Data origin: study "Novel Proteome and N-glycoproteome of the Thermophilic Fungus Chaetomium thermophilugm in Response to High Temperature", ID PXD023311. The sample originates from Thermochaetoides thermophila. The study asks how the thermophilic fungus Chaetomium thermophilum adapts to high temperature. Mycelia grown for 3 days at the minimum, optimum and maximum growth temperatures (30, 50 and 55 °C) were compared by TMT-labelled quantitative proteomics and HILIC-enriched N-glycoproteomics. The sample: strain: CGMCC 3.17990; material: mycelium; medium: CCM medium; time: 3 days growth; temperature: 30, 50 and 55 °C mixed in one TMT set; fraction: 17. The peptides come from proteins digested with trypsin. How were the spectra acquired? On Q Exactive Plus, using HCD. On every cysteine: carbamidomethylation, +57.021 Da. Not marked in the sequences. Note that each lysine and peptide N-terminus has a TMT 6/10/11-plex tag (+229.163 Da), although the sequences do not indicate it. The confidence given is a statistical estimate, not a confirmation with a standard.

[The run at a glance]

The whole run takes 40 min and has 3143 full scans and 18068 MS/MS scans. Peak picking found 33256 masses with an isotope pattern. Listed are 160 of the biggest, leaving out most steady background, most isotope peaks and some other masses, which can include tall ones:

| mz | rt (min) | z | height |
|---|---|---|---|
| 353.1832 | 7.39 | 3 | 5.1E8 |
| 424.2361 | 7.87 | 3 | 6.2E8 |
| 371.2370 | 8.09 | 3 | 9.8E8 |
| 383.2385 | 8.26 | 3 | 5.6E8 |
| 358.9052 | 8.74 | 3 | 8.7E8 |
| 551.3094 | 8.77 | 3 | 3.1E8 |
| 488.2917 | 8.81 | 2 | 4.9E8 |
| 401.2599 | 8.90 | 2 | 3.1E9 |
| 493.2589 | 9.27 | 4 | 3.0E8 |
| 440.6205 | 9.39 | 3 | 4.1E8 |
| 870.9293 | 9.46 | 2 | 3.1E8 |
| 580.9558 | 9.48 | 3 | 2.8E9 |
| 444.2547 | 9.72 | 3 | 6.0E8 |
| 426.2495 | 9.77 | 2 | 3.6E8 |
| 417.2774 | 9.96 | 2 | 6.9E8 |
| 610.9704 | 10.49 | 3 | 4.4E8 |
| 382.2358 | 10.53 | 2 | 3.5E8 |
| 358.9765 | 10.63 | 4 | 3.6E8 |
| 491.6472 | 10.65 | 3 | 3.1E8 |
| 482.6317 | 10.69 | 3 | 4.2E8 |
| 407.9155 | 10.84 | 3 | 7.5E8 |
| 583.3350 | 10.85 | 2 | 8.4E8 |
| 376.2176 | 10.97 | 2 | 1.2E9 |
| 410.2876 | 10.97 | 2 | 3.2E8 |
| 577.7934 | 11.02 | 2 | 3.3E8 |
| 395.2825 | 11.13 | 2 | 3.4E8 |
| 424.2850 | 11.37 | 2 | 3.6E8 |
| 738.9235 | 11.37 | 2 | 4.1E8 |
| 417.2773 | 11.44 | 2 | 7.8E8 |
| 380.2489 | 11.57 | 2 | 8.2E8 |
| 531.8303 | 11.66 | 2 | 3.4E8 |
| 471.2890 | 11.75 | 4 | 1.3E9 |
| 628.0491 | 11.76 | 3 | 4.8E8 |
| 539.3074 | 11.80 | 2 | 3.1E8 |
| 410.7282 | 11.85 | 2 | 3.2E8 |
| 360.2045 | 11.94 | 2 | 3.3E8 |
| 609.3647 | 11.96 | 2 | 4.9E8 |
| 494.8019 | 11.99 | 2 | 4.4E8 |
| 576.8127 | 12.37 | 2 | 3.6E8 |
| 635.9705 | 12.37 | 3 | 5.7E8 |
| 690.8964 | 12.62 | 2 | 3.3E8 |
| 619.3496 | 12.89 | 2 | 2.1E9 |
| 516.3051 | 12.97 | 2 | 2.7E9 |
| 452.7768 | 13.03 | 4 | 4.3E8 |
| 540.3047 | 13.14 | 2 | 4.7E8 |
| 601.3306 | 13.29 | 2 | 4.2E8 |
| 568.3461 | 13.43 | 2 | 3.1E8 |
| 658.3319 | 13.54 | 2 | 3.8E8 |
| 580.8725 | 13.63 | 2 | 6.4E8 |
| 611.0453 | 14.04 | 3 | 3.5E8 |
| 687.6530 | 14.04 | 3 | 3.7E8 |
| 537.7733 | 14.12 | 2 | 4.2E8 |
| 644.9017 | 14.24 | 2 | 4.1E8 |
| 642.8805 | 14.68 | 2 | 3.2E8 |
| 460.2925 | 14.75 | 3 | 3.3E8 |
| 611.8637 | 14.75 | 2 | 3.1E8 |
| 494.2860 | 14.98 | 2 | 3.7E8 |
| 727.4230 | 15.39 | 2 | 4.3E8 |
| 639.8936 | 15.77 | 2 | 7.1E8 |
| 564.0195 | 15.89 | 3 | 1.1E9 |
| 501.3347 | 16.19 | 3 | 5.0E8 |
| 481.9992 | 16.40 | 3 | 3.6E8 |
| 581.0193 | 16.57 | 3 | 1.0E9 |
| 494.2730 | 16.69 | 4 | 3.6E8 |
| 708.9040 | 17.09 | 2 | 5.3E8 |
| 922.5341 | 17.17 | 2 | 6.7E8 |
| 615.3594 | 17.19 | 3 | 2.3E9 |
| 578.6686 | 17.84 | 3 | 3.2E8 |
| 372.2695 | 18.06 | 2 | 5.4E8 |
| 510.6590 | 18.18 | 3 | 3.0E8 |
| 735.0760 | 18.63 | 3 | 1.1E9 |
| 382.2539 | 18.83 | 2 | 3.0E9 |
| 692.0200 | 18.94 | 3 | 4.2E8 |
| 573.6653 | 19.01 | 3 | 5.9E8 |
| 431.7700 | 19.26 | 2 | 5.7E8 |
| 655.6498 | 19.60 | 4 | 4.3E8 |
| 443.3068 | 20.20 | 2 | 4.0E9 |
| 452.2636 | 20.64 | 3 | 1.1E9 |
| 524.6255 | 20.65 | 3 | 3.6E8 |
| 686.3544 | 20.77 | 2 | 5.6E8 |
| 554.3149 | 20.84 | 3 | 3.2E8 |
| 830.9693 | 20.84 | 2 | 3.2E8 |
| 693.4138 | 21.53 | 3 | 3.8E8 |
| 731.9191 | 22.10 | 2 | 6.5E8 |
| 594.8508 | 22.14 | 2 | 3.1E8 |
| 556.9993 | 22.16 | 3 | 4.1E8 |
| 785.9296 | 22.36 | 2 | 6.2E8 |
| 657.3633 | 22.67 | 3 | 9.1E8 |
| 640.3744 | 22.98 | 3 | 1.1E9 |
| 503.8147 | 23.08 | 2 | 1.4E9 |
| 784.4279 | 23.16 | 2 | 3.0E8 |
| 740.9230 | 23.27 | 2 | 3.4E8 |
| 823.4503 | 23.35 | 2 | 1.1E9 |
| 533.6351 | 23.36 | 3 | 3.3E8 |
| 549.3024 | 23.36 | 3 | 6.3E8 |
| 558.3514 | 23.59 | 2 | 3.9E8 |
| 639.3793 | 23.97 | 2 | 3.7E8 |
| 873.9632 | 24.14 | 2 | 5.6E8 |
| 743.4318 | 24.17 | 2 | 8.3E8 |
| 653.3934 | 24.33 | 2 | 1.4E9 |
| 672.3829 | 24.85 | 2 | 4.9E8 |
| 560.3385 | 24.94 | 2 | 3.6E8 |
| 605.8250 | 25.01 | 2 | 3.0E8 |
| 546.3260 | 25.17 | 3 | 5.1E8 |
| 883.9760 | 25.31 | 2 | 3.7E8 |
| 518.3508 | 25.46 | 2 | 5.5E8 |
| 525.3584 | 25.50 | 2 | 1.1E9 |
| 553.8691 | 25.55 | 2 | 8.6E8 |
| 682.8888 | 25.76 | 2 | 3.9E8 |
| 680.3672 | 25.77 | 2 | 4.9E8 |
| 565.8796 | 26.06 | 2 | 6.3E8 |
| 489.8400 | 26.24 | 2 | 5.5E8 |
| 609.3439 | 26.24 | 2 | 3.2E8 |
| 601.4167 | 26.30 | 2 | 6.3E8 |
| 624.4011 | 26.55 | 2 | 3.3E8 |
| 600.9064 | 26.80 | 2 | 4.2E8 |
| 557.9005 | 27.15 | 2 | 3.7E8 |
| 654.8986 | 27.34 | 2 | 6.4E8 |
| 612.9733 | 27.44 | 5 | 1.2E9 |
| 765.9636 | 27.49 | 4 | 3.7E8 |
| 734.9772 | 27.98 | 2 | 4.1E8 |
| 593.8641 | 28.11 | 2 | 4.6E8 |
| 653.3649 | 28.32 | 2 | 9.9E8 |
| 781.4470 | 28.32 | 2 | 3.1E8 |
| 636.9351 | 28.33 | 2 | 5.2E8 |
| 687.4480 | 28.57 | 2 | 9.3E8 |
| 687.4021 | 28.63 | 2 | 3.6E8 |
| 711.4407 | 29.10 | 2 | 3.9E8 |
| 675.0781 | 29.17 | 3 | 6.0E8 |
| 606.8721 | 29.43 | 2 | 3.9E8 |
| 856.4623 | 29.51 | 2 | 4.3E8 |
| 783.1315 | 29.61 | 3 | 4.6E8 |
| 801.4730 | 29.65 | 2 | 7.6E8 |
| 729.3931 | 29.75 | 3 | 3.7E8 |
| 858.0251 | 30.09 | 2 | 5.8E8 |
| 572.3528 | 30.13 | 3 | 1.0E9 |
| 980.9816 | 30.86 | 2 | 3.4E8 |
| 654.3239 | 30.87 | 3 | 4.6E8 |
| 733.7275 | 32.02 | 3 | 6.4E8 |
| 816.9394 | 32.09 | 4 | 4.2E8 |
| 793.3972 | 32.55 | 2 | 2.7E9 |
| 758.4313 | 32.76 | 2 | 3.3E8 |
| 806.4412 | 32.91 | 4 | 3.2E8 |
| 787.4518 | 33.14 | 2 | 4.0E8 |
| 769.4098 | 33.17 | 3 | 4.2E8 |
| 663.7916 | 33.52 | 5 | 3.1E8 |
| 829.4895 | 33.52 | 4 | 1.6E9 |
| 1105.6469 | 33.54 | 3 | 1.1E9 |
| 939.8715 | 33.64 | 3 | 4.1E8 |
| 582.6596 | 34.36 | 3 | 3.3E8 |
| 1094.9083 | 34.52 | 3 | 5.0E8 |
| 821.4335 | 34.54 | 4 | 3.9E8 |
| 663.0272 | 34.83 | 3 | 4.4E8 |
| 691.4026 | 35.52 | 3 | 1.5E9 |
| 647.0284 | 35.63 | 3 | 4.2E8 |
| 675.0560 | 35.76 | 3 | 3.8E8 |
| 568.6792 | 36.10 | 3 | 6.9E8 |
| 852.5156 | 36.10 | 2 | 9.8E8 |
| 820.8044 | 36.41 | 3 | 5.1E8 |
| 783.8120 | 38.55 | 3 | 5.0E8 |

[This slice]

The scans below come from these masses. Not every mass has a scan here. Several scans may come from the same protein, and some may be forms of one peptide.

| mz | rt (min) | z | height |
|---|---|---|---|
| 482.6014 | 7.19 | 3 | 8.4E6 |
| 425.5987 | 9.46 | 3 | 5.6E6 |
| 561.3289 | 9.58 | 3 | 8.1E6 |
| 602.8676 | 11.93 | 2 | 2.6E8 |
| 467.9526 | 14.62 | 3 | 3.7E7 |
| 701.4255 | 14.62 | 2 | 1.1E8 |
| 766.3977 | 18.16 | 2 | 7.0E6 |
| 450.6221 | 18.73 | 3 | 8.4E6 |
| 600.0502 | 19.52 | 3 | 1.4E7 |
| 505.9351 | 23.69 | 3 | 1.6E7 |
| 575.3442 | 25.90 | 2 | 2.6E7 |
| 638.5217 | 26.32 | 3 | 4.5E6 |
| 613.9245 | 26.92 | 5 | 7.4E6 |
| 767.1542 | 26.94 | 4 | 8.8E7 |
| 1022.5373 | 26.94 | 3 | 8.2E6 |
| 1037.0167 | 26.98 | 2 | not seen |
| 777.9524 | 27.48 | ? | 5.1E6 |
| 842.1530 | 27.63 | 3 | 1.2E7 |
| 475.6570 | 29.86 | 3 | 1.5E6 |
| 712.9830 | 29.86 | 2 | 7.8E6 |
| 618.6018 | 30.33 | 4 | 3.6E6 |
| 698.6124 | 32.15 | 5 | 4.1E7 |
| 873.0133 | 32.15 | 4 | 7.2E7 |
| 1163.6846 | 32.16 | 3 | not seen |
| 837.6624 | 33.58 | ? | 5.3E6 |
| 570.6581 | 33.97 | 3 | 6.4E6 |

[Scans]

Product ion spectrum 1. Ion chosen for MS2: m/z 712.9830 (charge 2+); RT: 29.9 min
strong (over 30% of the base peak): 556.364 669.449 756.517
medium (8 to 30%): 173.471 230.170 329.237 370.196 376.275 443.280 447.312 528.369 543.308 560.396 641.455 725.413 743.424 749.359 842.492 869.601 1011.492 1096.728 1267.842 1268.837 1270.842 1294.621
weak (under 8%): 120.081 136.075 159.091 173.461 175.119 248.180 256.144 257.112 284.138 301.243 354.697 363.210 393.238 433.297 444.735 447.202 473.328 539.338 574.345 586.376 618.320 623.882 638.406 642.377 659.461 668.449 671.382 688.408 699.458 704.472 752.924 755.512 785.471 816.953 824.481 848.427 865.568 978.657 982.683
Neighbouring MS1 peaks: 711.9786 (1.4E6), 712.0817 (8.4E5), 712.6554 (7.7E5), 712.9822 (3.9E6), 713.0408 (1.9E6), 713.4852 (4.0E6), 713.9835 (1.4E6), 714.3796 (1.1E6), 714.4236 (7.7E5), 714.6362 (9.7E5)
Top candidate: VNLIPVIAK (confident, 99%)
Fragment annotation: 230.17 tag ion, 301.24 a1, 329.24 b1, 376.28 y1, 443.28 b2, 447.31 y2, 528.37 a3, 539.34 b3-NH3, 556.36 b3, 560.40 y3, 641.46 y4-H2O, 659.46 y4, 669.45 b4, 704.47 p-NH3++, 756.52 y5, 865.57 b6, 869.60 y6, 978.66 b7, 982.68 y7, 1096.73 y8
Probable co-eluting peptide: AGANVTVPWYVMTSGPTR (3+), giving 175.12 y1, 543.31 b4, 618.32 y6, 642.38 b5, 743.42 b6, 749.36 y7, 842.49 b7, 848.43 y8, 1011.49 y9, 1294.62 y11

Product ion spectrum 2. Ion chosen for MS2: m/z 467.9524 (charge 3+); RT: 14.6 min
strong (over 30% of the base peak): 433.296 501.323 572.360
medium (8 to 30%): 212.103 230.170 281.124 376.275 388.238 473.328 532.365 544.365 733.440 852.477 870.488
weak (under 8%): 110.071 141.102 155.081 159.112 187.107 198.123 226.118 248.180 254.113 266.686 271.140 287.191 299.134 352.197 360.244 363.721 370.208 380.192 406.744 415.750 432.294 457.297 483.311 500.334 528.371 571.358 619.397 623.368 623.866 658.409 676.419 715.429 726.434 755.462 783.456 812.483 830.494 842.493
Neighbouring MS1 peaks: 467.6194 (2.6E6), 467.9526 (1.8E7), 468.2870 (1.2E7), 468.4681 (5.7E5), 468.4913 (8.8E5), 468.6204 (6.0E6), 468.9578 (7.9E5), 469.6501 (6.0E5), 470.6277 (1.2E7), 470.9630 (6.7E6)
Top candidate: GTLAPGGSVGK (confident, 99%)
Fragment annotation: 155.08 int. PG, 159.11 int. SV-CO, 187.11 int. SV, 212.10 int. PGG, 226.12 int. APG, 230.17 tag ion, 266.69 y3++, 287.19 b1, 299.13 int. PGGS, 360.24 a2, 376.28 y1, 388.24 b2, 406.74 y7-H2O++, 415.75 y7++, 433.30 y2, 473.33 a3, 483.31 b3-H2O, 501.32 b3, 532.37 y3, 544.37 a4, 572.36 b4, 619.40 y4, 658.41 y5-H2O, 676.42 y5, 715.43 y6-H2O, 726.43 b6, 733.44 y6, 755.46 a7, 783.46 b7, 812.48 y7-H2O, 830.49 y7, 842.49 a8, 852.48 b8-H2O, 870.49 b8

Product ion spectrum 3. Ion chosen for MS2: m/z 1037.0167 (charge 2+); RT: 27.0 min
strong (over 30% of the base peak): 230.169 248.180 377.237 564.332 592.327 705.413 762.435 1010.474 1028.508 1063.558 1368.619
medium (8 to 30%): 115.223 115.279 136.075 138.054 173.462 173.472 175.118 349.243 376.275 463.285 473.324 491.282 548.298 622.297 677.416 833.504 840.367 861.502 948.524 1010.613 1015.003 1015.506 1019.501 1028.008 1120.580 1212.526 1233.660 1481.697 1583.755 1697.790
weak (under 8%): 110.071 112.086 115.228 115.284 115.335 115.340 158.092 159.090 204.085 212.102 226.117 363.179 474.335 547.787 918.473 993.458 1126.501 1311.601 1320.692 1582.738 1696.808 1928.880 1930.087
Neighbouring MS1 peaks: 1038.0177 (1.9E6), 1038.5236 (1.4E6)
Top candidate: FNTIGVSDGISMGTTGMR (confident, 99%)
Fragment annotation: 112.09 imm(R-NH3), 158.09 y1-NH3, 175.12 y1, 230.17 tag ion, 349.24 a1, 363.18 y3, 377.24 b1, 463.29 a2, 491.28 b2, 564.33 a3, 592.33 b3, 622.30 y6, 677.42 a4, 705.41 b4, 762.44 b5, 833.50 a6, 840.37 y8, 861.50 b6, 948.52 b7, 993.46 y10-NH3, 1010.47 y10, 1028.01 p-H2O++, 1028.51 p-NH3++, 1063.56 b8, 1120.58 b9, 1212.53 y12, 1233.66 b10, 1311.60 y13, 1320.69 b11, 1368.62 y14, 1481.70 y15, 1582.74 y16, 1696.81 y17

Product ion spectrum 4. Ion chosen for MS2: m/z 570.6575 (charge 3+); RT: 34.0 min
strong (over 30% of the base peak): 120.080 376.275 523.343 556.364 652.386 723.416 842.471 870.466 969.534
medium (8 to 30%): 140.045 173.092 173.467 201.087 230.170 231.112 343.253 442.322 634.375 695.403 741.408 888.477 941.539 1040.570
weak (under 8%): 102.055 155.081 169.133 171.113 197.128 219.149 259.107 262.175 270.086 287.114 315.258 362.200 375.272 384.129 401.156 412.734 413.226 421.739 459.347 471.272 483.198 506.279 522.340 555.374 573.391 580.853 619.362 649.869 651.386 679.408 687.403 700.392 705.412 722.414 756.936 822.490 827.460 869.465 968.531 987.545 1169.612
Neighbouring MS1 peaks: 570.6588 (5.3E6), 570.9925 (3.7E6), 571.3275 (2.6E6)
Top candidate: unassigned

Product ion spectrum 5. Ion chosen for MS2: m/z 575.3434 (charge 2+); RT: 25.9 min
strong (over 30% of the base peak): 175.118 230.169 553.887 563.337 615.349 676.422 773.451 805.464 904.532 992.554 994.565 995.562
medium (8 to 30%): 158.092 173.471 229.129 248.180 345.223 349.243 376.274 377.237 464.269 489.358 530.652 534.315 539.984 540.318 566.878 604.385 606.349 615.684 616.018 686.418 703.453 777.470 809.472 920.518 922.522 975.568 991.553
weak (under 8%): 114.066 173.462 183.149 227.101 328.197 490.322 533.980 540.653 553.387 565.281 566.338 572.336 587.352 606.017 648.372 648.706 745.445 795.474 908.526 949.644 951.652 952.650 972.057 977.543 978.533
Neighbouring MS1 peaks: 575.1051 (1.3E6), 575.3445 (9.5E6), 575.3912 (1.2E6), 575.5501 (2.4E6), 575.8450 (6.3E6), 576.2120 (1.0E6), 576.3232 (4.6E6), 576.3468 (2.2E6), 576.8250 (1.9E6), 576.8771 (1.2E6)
Top candidate: FSVLEVAR (confident, 99%)
Fragment annotation: 158.09 y1-NH3, 175.12 y1, 229.13 y2-NH3, 230.17 tag ion, 328.20 y3-NH3, 345.22 y3, 349.24 a1, 377.24 b1, 464.27 b2, 563.34 b3, 566.34 p-H2O++, 587.35 y5, 676.42 b4, 686.42 y6, 773.45 y7, 777.47 a5, 805.46 b5, 904.53 b6, 975.57 b7

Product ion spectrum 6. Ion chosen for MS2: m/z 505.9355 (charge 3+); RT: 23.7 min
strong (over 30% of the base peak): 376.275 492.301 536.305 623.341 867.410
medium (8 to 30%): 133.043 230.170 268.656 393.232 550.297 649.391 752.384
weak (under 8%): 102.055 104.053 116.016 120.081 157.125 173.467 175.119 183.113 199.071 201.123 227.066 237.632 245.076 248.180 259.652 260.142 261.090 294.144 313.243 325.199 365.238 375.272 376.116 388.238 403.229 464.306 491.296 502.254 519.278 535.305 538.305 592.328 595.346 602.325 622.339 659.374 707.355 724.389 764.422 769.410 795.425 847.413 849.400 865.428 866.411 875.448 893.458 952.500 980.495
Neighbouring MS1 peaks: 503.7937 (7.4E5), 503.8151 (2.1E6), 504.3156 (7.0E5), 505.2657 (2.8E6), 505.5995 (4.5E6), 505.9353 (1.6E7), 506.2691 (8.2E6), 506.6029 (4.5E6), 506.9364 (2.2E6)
Top candidate: YVMEDLCK (confident, 99%)
Fragment annotation: 102.06 imm(E), 104.05 imm(M), 133.04 imm(C(cam)), 227.07 int. ED-H2O, 230.17 tag ion, 245.08 int. ED, 260.14 y2-NH3++, 261.09 int. ME, 268.66 y2++, 325.20 y3++, 365.24 a1, 376.12 int. MED, 376.28 y1, 393.23 b1, 464.31 a2, 492.30 b2, 519.28 y2-NH3, 536.31 y2, 595.35 a3, 623.34 b3, 649.39 y3, 724.39 a4, 752.38 b4, 764.42 y4, 849.40 b5-H2O, 867.41 b5, 875.45 y5-H2O, 893.46 y5, 952.50 a6, 980.50 b6

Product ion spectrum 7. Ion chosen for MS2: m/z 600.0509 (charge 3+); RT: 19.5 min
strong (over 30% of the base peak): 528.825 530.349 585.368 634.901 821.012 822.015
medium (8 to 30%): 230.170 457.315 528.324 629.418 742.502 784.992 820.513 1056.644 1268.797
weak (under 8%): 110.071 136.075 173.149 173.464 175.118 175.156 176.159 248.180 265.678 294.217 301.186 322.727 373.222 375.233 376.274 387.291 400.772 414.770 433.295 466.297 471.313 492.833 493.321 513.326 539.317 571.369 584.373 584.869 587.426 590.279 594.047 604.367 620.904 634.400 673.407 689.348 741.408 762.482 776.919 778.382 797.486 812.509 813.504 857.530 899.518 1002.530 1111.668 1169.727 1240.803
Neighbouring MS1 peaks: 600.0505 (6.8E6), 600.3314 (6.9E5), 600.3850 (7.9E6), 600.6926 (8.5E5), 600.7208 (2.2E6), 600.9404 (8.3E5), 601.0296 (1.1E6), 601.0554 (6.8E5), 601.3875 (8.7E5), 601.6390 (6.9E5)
Top candidate: not identified

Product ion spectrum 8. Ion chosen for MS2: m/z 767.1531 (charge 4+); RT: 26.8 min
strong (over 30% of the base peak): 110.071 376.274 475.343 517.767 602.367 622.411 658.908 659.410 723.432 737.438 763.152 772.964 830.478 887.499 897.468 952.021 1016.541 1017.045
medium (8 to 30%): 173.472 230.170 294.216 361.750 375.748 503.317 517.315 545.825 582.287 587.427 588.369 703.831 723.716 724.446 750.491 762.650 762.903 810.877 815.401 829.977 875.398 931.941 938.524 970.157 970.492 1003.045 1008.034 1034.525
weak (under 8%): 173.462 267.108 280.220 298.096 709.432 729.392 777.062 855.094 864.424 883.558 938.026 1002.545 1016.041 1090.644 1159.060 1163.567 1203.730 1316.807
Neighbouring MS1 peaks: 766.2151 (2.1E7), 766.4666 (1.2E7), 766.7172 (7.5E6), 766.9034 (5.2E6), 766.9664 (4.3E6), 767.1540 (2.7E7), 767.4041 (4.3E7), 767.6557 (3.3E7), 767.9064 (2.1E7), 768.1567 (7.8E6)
Top candidate: KYPWGIIEVDNEEHCDFVK (confident, 99%)
Fragment annotation: 110.07 imm(H), 230.17 tag ion, 267.11 int. EH, 294.22 b1++, 298.10 int. HC, 375.75 b2++, 376.27 y1, 475.34 y2, 517.32 b4++, 517.77 y6++, 545.83 b5++, 582.29 y7++, 587.43 b1, 602.37 b6++, 622.41 y3, 658.91 b7++, 659.41 b7++ M+1, 703.83 y9++, 723.43 b8++, 723.72 b14+++, 737.44 y4, 750.49 b2, 762.65 p-H2O++++, 762.90 p-NH3++++, 763.15 p-NH3++++ M+1, 772.96 b9++, 777.06 b15+++, 810.88 y11++, 815.40 b16+++, 830.48 b10++, 864.42 b17+++, 875.40 y12++, 887.50 b11++, 897.47 y5, 931.94 y13++, 952.02 b12++, 1008.03 b13-NH3++, 1016.54 b13++, 1017.05 b13++ M+1, 1034.53 y6, 1090.64 b5, 1163.57 y7, 1203.73 b6, 1316.81 b7

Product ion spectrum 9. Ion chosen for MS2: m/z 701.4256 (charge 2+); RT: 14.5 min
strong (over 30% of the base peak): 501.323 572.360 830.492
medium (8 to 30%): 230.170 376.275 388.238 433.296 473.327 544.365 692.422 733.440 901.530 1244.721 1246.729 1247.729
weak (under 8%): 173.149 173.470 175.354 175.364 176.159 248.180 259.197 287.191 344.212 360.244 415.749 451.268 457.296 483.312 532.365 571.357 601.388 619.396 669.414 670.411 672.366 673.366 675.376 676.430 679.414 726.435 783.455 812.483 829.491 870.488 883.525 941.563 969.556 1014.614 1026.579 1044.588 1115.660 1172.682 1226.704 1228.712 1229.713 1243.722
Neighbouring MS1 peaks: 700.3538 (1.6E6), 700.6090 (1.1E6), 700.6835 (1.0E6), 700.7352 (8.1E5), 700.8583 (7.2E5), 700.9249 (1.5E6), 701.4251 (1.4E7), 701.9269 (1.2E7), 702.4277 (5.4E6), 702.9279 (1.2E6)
The same neutral mass as scan 2, in a different charge state and at about the same time. Recurring here: scan 2's b8, y1, y2, y3, y4, y6, y7 and y7++.
Top candidate: GTLAPGGSVGK (confident, 99%)
Fragment annotation: 230.17 tag ion, 259.20 a1, 287.19 b1, 360.24 a2, 376.28 y1, 388.24 b2, 415.75 y7++, 433.30 y2, 451.27 y8++, 473.33 a3, 483.31 b3-H2O, 501.32 b3, 532.37 y3, 544.37 a4, 572.36 b4, 601.39 y4-H2O, 619.40 y4, 669.41 b5, 692.42 p-H2O++, 726.44 b6, 733.44 y6, 783.46 b7, 812.48 y7-H2O, 830.49 y7, 870.49 b8, 883.53 y8-H2O, 901.53 y8, 941.56 a9, 969.56 b9, 1014.61 y9, 1026.58 b10, 1115.66 y10

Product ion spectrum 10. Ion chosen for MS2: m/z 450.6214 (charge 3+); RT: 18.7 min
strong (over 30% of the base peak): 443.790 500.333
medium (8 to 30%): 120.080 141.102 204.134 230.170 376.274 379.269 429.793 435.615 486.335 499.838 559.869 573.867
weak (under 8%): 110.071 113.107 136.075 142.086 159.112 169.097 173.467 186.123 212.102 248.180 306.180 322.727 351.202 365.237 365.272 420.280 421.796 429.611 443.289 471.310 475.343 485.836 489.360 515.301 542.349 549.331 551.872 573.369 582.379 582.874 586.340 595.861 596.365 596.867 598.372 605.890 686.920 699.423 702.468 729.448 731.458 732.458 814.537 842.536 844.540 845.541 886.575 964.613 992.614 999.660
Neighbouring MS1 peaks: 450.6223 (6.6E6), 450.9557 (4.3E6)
Top candidate: not identified

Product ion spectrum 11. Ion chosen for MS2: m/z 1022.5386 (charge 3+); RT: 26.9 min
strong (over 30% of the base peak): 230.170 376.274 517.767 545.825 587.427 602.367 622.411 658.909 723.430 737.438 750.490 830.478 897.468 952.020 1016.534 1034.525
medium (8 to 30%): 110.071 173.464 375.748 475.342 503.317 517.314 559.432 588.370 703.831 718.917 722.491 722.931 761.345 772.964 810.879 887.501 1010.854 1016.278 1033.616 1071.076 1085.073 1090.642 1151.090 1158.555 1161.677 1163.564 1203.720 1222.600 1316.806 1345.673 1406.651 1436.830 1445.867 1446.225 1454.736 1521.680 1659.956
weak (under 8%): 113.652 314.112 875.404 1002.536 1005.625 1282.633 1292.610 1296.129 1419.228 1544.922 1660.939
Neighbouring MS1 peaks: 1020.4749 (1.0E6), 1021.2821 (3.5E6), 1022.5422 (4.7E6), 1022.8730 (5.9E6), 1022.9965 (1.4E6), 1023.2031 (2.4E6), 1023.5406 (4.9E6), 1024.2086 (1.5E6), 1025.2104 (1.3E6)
Same neutral mass as scan 8, at another charge and at about the same time. The peaks in common include that scan's y4, y5, y6, y6++, y7, y9++, y11++ and y12++.
Top candidate: KYPWGIIEVDNEEHCDFVK (confident, 99%)
Fragment annotation: 110.07 imm(H), 230.17 tag ion, 375.75 b2++, 376.27 y1, 475.34 y2, 517.31 b4++, 517.77 y6++, 545.83 b5++, 559.43 a1, 587.43 b1, 602.37 b6++, 622.41 y3, 658.91 b7++, 703.83 y9++, 722.49 a2, 723.43 b8++, 737.44 y4, 750.49 b2, 761.35 y10++, 772.96 b9++, 810.88 y11++, 830.48 b10++, 875.40 y12++, 887.50 b11++, 897.47 y5, 952.02 b12++, 1005.63 a4, 1016.53 b13++, 1033.62 b4, 1034.53 y6, 1085.07 b14++, 1090.64 b5, 1158.56 y17++, 1163.56 y7, 1203.72 b6, 1222.60 b16++, 1292.61 y8, 1296.13 b17++, 1316.81 b7, 1345.67 b18++, 1406.65 y9, 1521.68 y10, 1544.92 b9, 1659.96 b10

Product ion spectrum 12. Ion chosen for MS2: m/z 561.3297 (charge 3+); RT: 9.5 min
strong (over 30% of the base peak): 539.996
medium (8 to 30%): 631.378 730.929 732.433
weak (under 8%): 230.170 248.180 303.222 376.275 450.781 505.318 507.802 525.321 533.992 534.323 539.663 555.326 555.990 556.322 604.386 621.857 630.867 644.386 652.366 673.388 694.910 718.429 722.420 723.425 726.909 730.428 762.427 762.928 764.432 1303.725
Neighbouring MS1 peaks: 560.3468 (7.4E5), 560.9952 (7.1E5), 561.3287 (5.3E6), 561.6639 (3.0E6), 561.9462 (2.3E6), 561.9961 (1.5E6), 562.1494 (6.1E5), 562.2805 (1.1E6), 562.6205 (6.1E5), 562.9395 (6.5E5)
Top candidate: TM(ox)KENVEK (probable, 90%)
Fragment annotation: 230.17 tag ion, 303.22 a1, 376.28 y1, 505.32 y2, 540.00 p-CH4SO+++, 555.33 p-H2O+++, 604.39 y3, 718.43 y4

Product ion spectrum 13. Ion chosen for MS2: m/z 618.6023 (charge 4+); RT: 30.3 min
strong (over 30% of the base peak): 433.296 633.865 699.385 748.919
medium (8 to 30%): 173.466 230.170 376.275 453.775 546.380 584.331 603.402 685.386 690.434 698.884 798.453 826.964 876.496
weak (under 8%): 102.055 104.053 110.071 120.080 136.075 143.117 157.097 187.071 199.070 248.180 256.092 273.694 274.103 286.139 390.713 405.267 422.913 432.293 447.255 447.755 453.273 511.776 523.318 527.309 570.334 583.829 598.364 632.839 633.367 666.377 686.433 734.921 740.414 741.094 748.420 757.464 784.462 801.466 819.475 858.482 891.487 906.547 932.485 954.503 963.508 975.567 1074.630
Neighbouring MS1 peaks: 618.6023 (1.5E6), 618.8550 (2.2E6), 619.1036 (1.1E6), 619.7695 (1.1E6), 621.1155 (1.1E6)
Top candidate: KGFN(deam)FNVMVVGESGLGK (probable, 95%)
Fragment annotation: 102.06 imm(E), 104.05 imm(M), 120.08 imm(F), 157.10 int. VG, 187.07 int. GE, 230.17 tag ion, 256.09 int. GES-H2O, 273.69 y3++, 274.10 int. GES, 286.14 int. VGE, 376.28 y1, 433.30 y2, 453.78 b4++, 527.31 b5++, 546.38 y3, 584.33 b6++, 603.40 y4, 633.87 b7++, 690.43 y5, 699.39 b8++, 748.92 b9++, 798.45 b10++, 801.47 y6-H2O, 819.48 y6, 826.96 b11++, 858.48 y7-H2O, 876.50 y7, 891.49 b12++, 906.55 b4, 954.50 b14-H2O++, 963.51 b14++, 975.57 y8, 1074.63 y9

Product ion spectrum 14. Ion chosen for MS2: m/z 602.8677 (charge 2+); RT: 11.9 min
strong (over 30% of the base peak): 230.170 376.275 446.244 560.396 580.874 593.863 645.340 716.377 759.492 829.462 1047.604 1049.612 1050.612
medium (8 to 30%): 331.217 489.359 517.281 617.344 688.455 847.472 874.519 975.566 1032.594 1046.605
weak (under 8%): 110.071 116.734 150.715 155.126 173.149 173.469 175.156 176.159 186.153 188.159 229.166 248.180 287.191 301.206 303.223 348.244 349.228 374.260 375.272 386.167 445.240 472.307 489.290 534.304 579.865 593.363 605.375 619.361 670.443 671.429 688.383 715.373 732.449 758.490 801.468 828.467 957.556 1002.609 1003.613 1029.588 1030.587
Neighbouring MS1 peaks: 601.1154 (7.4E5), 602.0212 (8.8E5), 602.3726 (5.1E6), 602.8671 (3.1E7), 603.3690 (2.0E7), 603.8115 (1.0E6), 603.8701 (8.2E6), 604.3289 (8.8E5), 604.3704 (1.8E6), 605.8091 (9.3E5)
Top candidate: TDAQAIK (confident, 99%)
Fragment annotation: 230.17 tag ion, 303.22 a1, 331.22 b1, 376.28 y1, 386.17 int. DAQA, 446.24 b2, 489.29 a3, 489.36 y2, 517.28 b3, 560.40 y3, 593.86 p-H2O++, 617.34 a4, 645.34 b4, 670.44 y4-H2O, 671.43 y4-NH3, 688.38 a5, 688.46 y4, 716.38 b5, 759.49 y5, 801.47 a6, 829.46 b6, 874.52 y6

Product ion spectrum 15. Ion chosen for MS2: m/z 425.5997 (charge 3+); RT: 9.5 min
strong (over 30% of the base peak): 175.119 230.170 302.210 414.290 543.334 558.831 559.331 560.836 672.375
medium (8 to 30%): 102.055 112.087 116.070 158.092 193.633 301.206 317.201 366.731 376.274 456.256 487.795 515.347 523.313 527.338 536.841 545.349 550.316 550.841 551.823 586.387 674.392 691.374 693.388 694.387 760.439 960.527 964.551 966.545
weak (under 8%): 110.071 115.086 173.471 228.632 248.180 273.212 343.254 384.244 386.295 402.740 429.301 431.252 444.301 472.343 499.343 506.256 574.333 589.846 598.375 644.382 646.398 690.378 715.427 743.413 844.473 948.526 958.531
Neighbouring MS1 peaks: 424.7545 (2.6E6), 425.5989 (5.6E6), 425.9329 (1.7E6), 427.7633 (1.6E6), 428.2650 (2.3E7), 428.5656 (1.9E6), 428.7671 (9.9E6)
Top candidate: AIEEAKR (probable, 90%)
Fragment annotation: 102.06 imm(E), 112.09 imm(R-NH3), 158.09 y1-NH3, 175.12 y1, 230.17 tag ion, 273.21 a1, 301.21 b1, 302.21 y3++, 366.73 y4++, 386.30 a2, 414.29 b2, 431.25 y5++, 487.80 y6++, 543.33 b3, 550.84 b6++, 586.39 y3-NH3, 644.38 a4, 672.38 b4, 715.43 y4-NH3, 743.41 b5, 844.47 y5-NH3

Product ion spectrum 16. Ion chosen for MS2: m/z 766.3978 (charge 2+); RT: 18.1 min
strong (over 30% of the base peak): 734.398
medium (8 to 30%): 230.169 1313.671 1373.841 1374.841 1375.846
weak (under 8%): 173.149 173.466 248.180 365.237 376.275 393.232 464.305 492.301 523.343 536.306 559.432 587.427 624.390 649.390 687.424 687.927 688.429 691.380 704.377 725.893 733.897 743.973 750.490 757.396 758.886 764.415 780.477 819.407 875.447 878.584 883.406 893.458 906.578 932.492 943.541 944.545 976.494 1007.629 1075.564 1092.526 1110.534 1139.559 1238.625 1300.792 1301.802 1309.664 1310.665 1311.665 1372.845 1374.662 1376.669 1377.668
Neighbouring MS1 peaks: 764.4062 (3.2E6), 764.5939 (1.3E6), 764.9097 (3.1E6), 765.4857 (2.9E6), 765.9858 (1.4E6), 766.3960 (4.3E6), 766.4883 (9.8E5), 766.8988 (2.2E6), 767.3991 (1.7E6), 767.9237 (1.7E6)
Relative to scan 6, the neutral mass is about 16.00 Da heavier. The peaks in common include that scan's b1, b2, y1, y2, y3, y4 and y5. Moved by the same mass: that scan's b5 to 883.41.
Top candidate: YVM(ox)EDLCK (confident, 99%)
Fragment annotation: 230.17 tag ion, 365.24 a1, 376.28 y1, 393.23 b1, 464.31 a2, 492.30 b2, 536.31 y2, 649.39 y3, 704.38 b4-CH4SO, 734.40 p-CH4SO++, 757.40 p-H2O++, 764.42 y4, 819.41 b5-CH4SO, 875.45 y5-H2O, 883.41 b5, 893.46 y5, 932.49 b6-CH4SO, 976.49 y6-CH4SO, 1075.56 y7-CH4SO, 1092.53 b7-CH4SO, 1139.56 y7
Probable co-eluting peptide: KYGVTFK (2+), giving 523.34 y2, 624.39 y3, 750.49 b2, 780.48 y5, 906.58 b4, 943.54 y6, 1007.63 b5

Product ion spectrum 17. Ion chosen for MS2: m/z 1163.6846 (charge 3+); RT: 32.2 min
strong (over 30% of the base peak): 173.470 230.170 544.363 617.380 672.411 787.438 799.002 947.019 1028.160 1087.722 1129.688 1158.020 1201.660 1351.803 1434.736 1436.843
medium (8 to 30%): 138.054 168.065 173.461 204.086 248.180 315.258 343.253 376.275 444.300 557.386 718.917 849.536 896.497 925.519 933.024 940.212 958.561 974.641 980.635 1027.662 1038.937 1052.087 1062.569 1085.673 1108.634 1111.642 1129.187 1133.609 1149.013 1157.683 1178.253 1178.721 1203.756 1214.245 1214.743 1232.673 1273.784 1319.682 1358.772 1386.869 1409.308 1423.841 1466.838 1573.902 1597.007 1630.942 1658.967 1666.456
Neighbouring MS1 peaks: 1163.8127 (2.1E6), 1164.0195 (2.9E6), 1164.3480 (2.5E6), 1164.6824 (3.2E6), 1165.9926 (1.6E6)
Top candidate: LTIDDFQAVSDKTPLLADLKPSGK (confident, 99%)
Fragment annotation: 230.17 tag ion, 315.26 a1, 343.25 b1, 376.28 y1, 444.30 b2, 544.36 y6++, 557.39 b3, 617.38 y4, 672.41 b4, 787.44 b5, 799.00 y11++, 849.54 y12++, 896.50 b12++, 947.02 b13++, 974.64 y5, 1028.16 y13++, 1052.09 b15++, 1062.57 b7, 1085.67 y14++, 1087.72 y6, 1108.63 b16++, 1129.19 y15++, 1133.61 b8, 1157.68 p-H2O+++, 1158.02 p-H2O+++ M+1, 1178.72 y16++, 1201.66 b18++, 1214.25 y17++, 1214.74 y17++ M+1, 1232.67 b9, 1273.78 y8, 1351.80 y19++, 1386.87 y9, 1409.31 y20++, 1434.74 b11, 1436.84 b20++, 1466.84 y21++, 1573.90 y23++, 1597.01 y11

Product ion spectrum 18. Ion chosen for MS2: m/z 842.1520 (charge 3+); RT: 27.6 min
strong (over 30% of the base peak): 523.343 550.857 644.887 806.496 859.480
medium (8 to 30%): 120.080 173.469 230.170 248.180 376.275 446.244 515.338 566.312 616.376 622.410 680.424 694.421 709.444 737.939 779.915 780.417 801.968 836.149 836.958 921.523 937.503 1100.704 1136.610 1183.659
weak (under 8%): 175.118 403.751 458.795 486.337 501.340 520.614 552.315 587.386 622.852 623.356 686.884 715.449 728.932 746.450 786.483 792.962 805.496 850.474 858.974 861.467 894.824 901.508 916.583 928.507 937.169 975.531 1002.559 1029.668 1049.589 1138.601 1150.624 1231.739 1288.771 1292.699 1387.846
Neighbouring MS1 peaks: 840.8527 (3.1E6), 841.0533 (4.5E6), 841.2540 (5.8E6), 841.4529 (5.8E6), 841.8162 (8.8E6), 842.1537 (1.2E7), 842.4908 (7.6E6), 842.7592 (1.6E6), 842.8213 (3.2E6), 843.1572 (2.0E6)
Top candidate: TDKLLAMGVSQDPSVFK picked at isotope +1 (confident, 99%)
Fragment annotation: 120.08 imm(F), 230.17 tag ion, 376.28 y1, 403.75 y5++, 446.24 b2, 458.80 b4++, 515.34 b5++, 523.34 y2, 550.86 b6++, 616.38 b7++, 622.41 y3, 644.89 b8++, 694.42 b9++, 709.44 y4, 728.93 b10-H2O++, 737.94 b10++, 792.96 b11-H2O++, 801.97 b11++, 806.50 y5, 836.15 p-NH3+++, 850.47 b12-H2O++, 859.48 b12++, 916.58 b4, 921.52 y6, 1029.67 b5, 1049.59 y7, 1100.70 b6, 1136.61 y8, 1231.74 b7, 1288.77 b8, 1292.70 y10, 1387.85 b9

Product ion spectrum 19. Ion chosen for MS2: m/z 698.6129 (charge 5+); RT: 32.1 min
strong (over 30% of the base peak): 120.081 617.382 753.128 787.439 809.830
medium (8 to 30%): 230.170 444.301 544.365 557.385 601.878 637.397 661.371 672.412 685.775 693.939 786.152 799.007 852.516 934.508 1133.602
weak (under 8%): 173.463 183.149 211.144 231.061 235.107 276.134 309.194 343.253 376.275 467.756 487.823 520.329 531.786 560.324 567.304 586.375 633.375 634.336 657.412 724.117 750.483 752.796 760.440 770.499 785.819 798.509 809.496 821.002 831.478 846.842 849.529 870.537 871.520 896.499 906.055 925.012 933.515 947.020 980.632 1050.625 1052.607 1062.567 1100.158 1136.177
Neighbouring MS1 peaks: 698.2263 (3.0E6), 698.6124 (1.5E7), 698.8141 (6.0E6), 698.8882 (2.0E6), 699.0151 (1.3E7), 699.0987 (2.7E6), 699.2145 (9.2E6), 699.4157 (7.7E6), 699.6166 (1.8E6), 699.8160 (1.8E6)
The same neutral mass as scan 17, in a different charge state and at about the same time. The peaks in common include scan 17's b8, b12++, b13++, y1, y4, y6++, y11++ and y12++.
Top candidate: LTIDDFQAVSDKTPLLADLKPSGK (confident, 99%)
Fragment annotation: 120.08 imm(F), 183.15 int. PL-CO, 211.14 int. PL, 230.17 tag ion, 231.06 int. DD, 276.13 int. FQ, 309.19 y4++, 343.25 b1, 376.28 y1, 444.30 b2, 487.82 y5++, 520.33 y3, 544.37 y6++, 557.39 b3, 560.32 int. SDK, 586.38 int. DLK, 601.88 y7++, 617.38 y4, 637.40 y8++, 657.41 int. ADLK, 661.37 int. SDKT, 672.41 b4, 685.78 y13+++, 693.94 y9++, 724.12 y14+++, 750.48 y10++, 753.13 y15+++, 786.15 y16+++, 787.44 b5, 799.01 y11++, 809.83 y17+++, 849.53 y12++, 852.52 y18+++, 896.50 b12++, 934.51 b6, 947.02 b13++, 1062.57 b7, 1133.60 b8

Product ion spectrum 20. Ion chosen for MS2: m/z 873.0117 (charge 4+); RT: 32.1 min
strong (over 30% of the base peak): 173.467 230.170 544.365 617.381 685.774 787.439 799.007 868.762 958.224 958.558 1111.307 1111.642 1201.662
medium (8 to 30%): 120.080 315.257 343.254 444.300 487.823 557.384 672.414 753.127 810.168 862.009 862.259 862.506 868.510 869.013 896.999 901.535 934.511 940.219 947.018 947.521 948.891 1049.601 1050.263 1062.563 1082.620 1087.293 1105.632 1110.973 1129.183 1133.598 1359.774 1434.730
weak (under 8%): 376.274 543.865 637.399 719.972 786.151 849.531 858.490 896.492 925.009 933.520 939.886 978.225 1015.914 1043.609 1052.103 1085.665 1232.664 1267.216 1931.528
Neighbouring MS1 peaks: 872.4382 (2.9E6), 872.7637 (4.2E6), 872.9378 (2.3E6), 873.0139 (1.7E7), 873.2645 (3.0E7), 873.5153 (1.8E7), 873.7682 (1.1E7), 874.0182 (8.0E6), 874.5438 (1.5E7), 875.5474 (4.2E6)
Same neutral mass as scan 19, in a different charge state and at about the same time. Shared peaks include scan 19's y5++, y6++, y8++, y11++, y12++, y13+++, y15+++ and y16+++.
Top candidate: LTIDDFQAVSDKTPLLADLKPSGK (confident, 99%)
Fragment annotation: 120.08 imm(F), 230.17 tag ion, 315.26 a1, 343.25 b1, 376.27 y1, 444.30 b2, 487.82 y5++, 544.37 y6++, 557.38 b3, 617.38 y4, 637.40 y8++, 672.41 b4, 685.77 y13+++, 753.13 y15+++, 786.15 y16+++, 787.44 b5, 799.01 y11++, 849.53 y12++, 868.51 p-H2O++++, 868.76 p-NH3++++, 869.01 p-NH3++++ M+1, 896.49 b12++, 897.00 b12++ M+1, 901.54 y19+++, 934.51 b6, 939.89 y20+++, 940.22 y20+++ M+1, 947.02 b13++, 947.52 b13++ M+1, 958.22 b20+++, 958.56 b20+++ M+1, 978.23 y21+++, 1015.91 y22+++, 1049.60 y23+++, 1062.56 b7, 1085.67 y14++, 1129.18 y15++, 1133.60 b8, 1201.66 b18++, 1232.66 b9, 1434.73 b11

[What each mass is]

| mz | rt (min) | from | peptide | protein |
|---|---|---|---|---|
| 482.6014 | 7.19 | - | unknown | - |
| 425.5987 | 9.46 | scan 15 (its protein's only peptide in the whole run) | AIEEAKR | Autophagy-related protein 6 (G0SBT1) (rests on one peptide) |
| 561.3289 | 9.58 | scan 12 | TM(ox)KENVEK | dihydroxy-acid dehydratase (G0SH22) |
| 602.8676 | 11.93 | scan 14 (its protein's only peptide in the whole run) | TDAQAIK | RPS0 (rests on one peptide) |
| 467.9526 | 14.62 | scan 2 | GTLAPGGSVGK | dihydroxy-acid dehydratase (G0SH22) |
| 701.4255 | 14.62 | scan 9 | GTLAPGGSVGK | dihydroxy-acid dehydratase (G0SH22) |
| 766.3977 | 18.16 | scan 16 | YVM(ox)EDLCK | dihydroxy-acid dehydratase (G0SH22) |
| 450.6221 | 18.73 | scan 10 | unknown | - |
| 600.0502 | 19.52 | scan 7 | unknown | - |
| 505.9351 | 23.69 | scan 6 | YVMEDLCK | dihydroxy-acid dehydratase (G0SH22) |
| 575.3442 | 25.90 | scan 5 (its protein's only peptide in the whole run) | FSVLEVAR | COP9 signalosome complex subunit 6 (G0S874) (rests on one peptide) |
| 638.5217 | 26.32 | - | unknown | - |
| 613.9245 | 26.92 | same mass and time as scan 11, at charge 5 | KYPWGIIEVDNEEHCDFVK | Septin-like protein (G0S572) |
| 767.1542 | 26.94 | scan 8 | KYPWGIIEVDNEEHCDFVK | Septin-like protein (G0S572) |
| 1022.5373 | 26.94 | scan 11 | KYPWGIIEVDNEEHCDFVK | Septin-like protein (G0S572) |
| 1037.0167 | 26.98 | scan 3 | FNTIGVSDGISMGTTGMR | dihydroxy-acid dehydratase (G0SH22) |
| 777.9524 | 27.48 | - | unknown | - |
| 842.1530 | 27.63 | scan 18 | TDKLLAMGVSQDPSVFK picked at isotope +1 | Septin-like protein (G0S572) |
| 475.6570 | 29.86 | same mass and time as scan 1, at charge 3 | VNLIPVIAK | Septin-like protein (G0S572) |
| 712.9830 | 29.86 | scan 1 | VNLIPVIAK | Septin-like protein (G0S572) |
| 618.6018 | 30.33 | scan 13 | KGFN(deam)FNVMVVGESGLGK | Septin-like protein (G0S572) |
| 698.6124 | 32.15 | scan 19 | LTIDDFQAVSDKTPLLADLKPSGK | dihydroxy-acid dehydratase (G0SH22) |
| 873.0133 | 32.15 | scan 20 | LTIDDFQAVSDKTPLLADLKPSGK | dihydroxy-acid dehydratase (G0SH22) |
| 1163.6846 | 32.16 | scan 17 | LTIDDFQAVSDKTPLLADLKPSGK | dihydroxy-acid dehydratase (G0SH22) |
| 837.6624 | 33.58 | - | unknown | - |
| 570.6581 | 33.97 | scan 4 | unknown | - |

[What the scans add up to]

- Scans 1, 8, 11, 13 and 18: 4 peptides of Septin-like protein (CTHT_0032480, G0S572, Chaetomium thermophilum). These scans cover residues 204-220, 346-354, 428-446 and 473-489 of its 580 residues.
- Scans 2, 3, 6, 9, 12, 16, 17, 19 and 20: 5 peptides of dihydroxy-acid dehydratase (CTHT_0068400, G0SH22, Chaetomium thermophilum). These scans cover residues 114-131, 329-360, 388-395 and 424-434 of its 605 residues.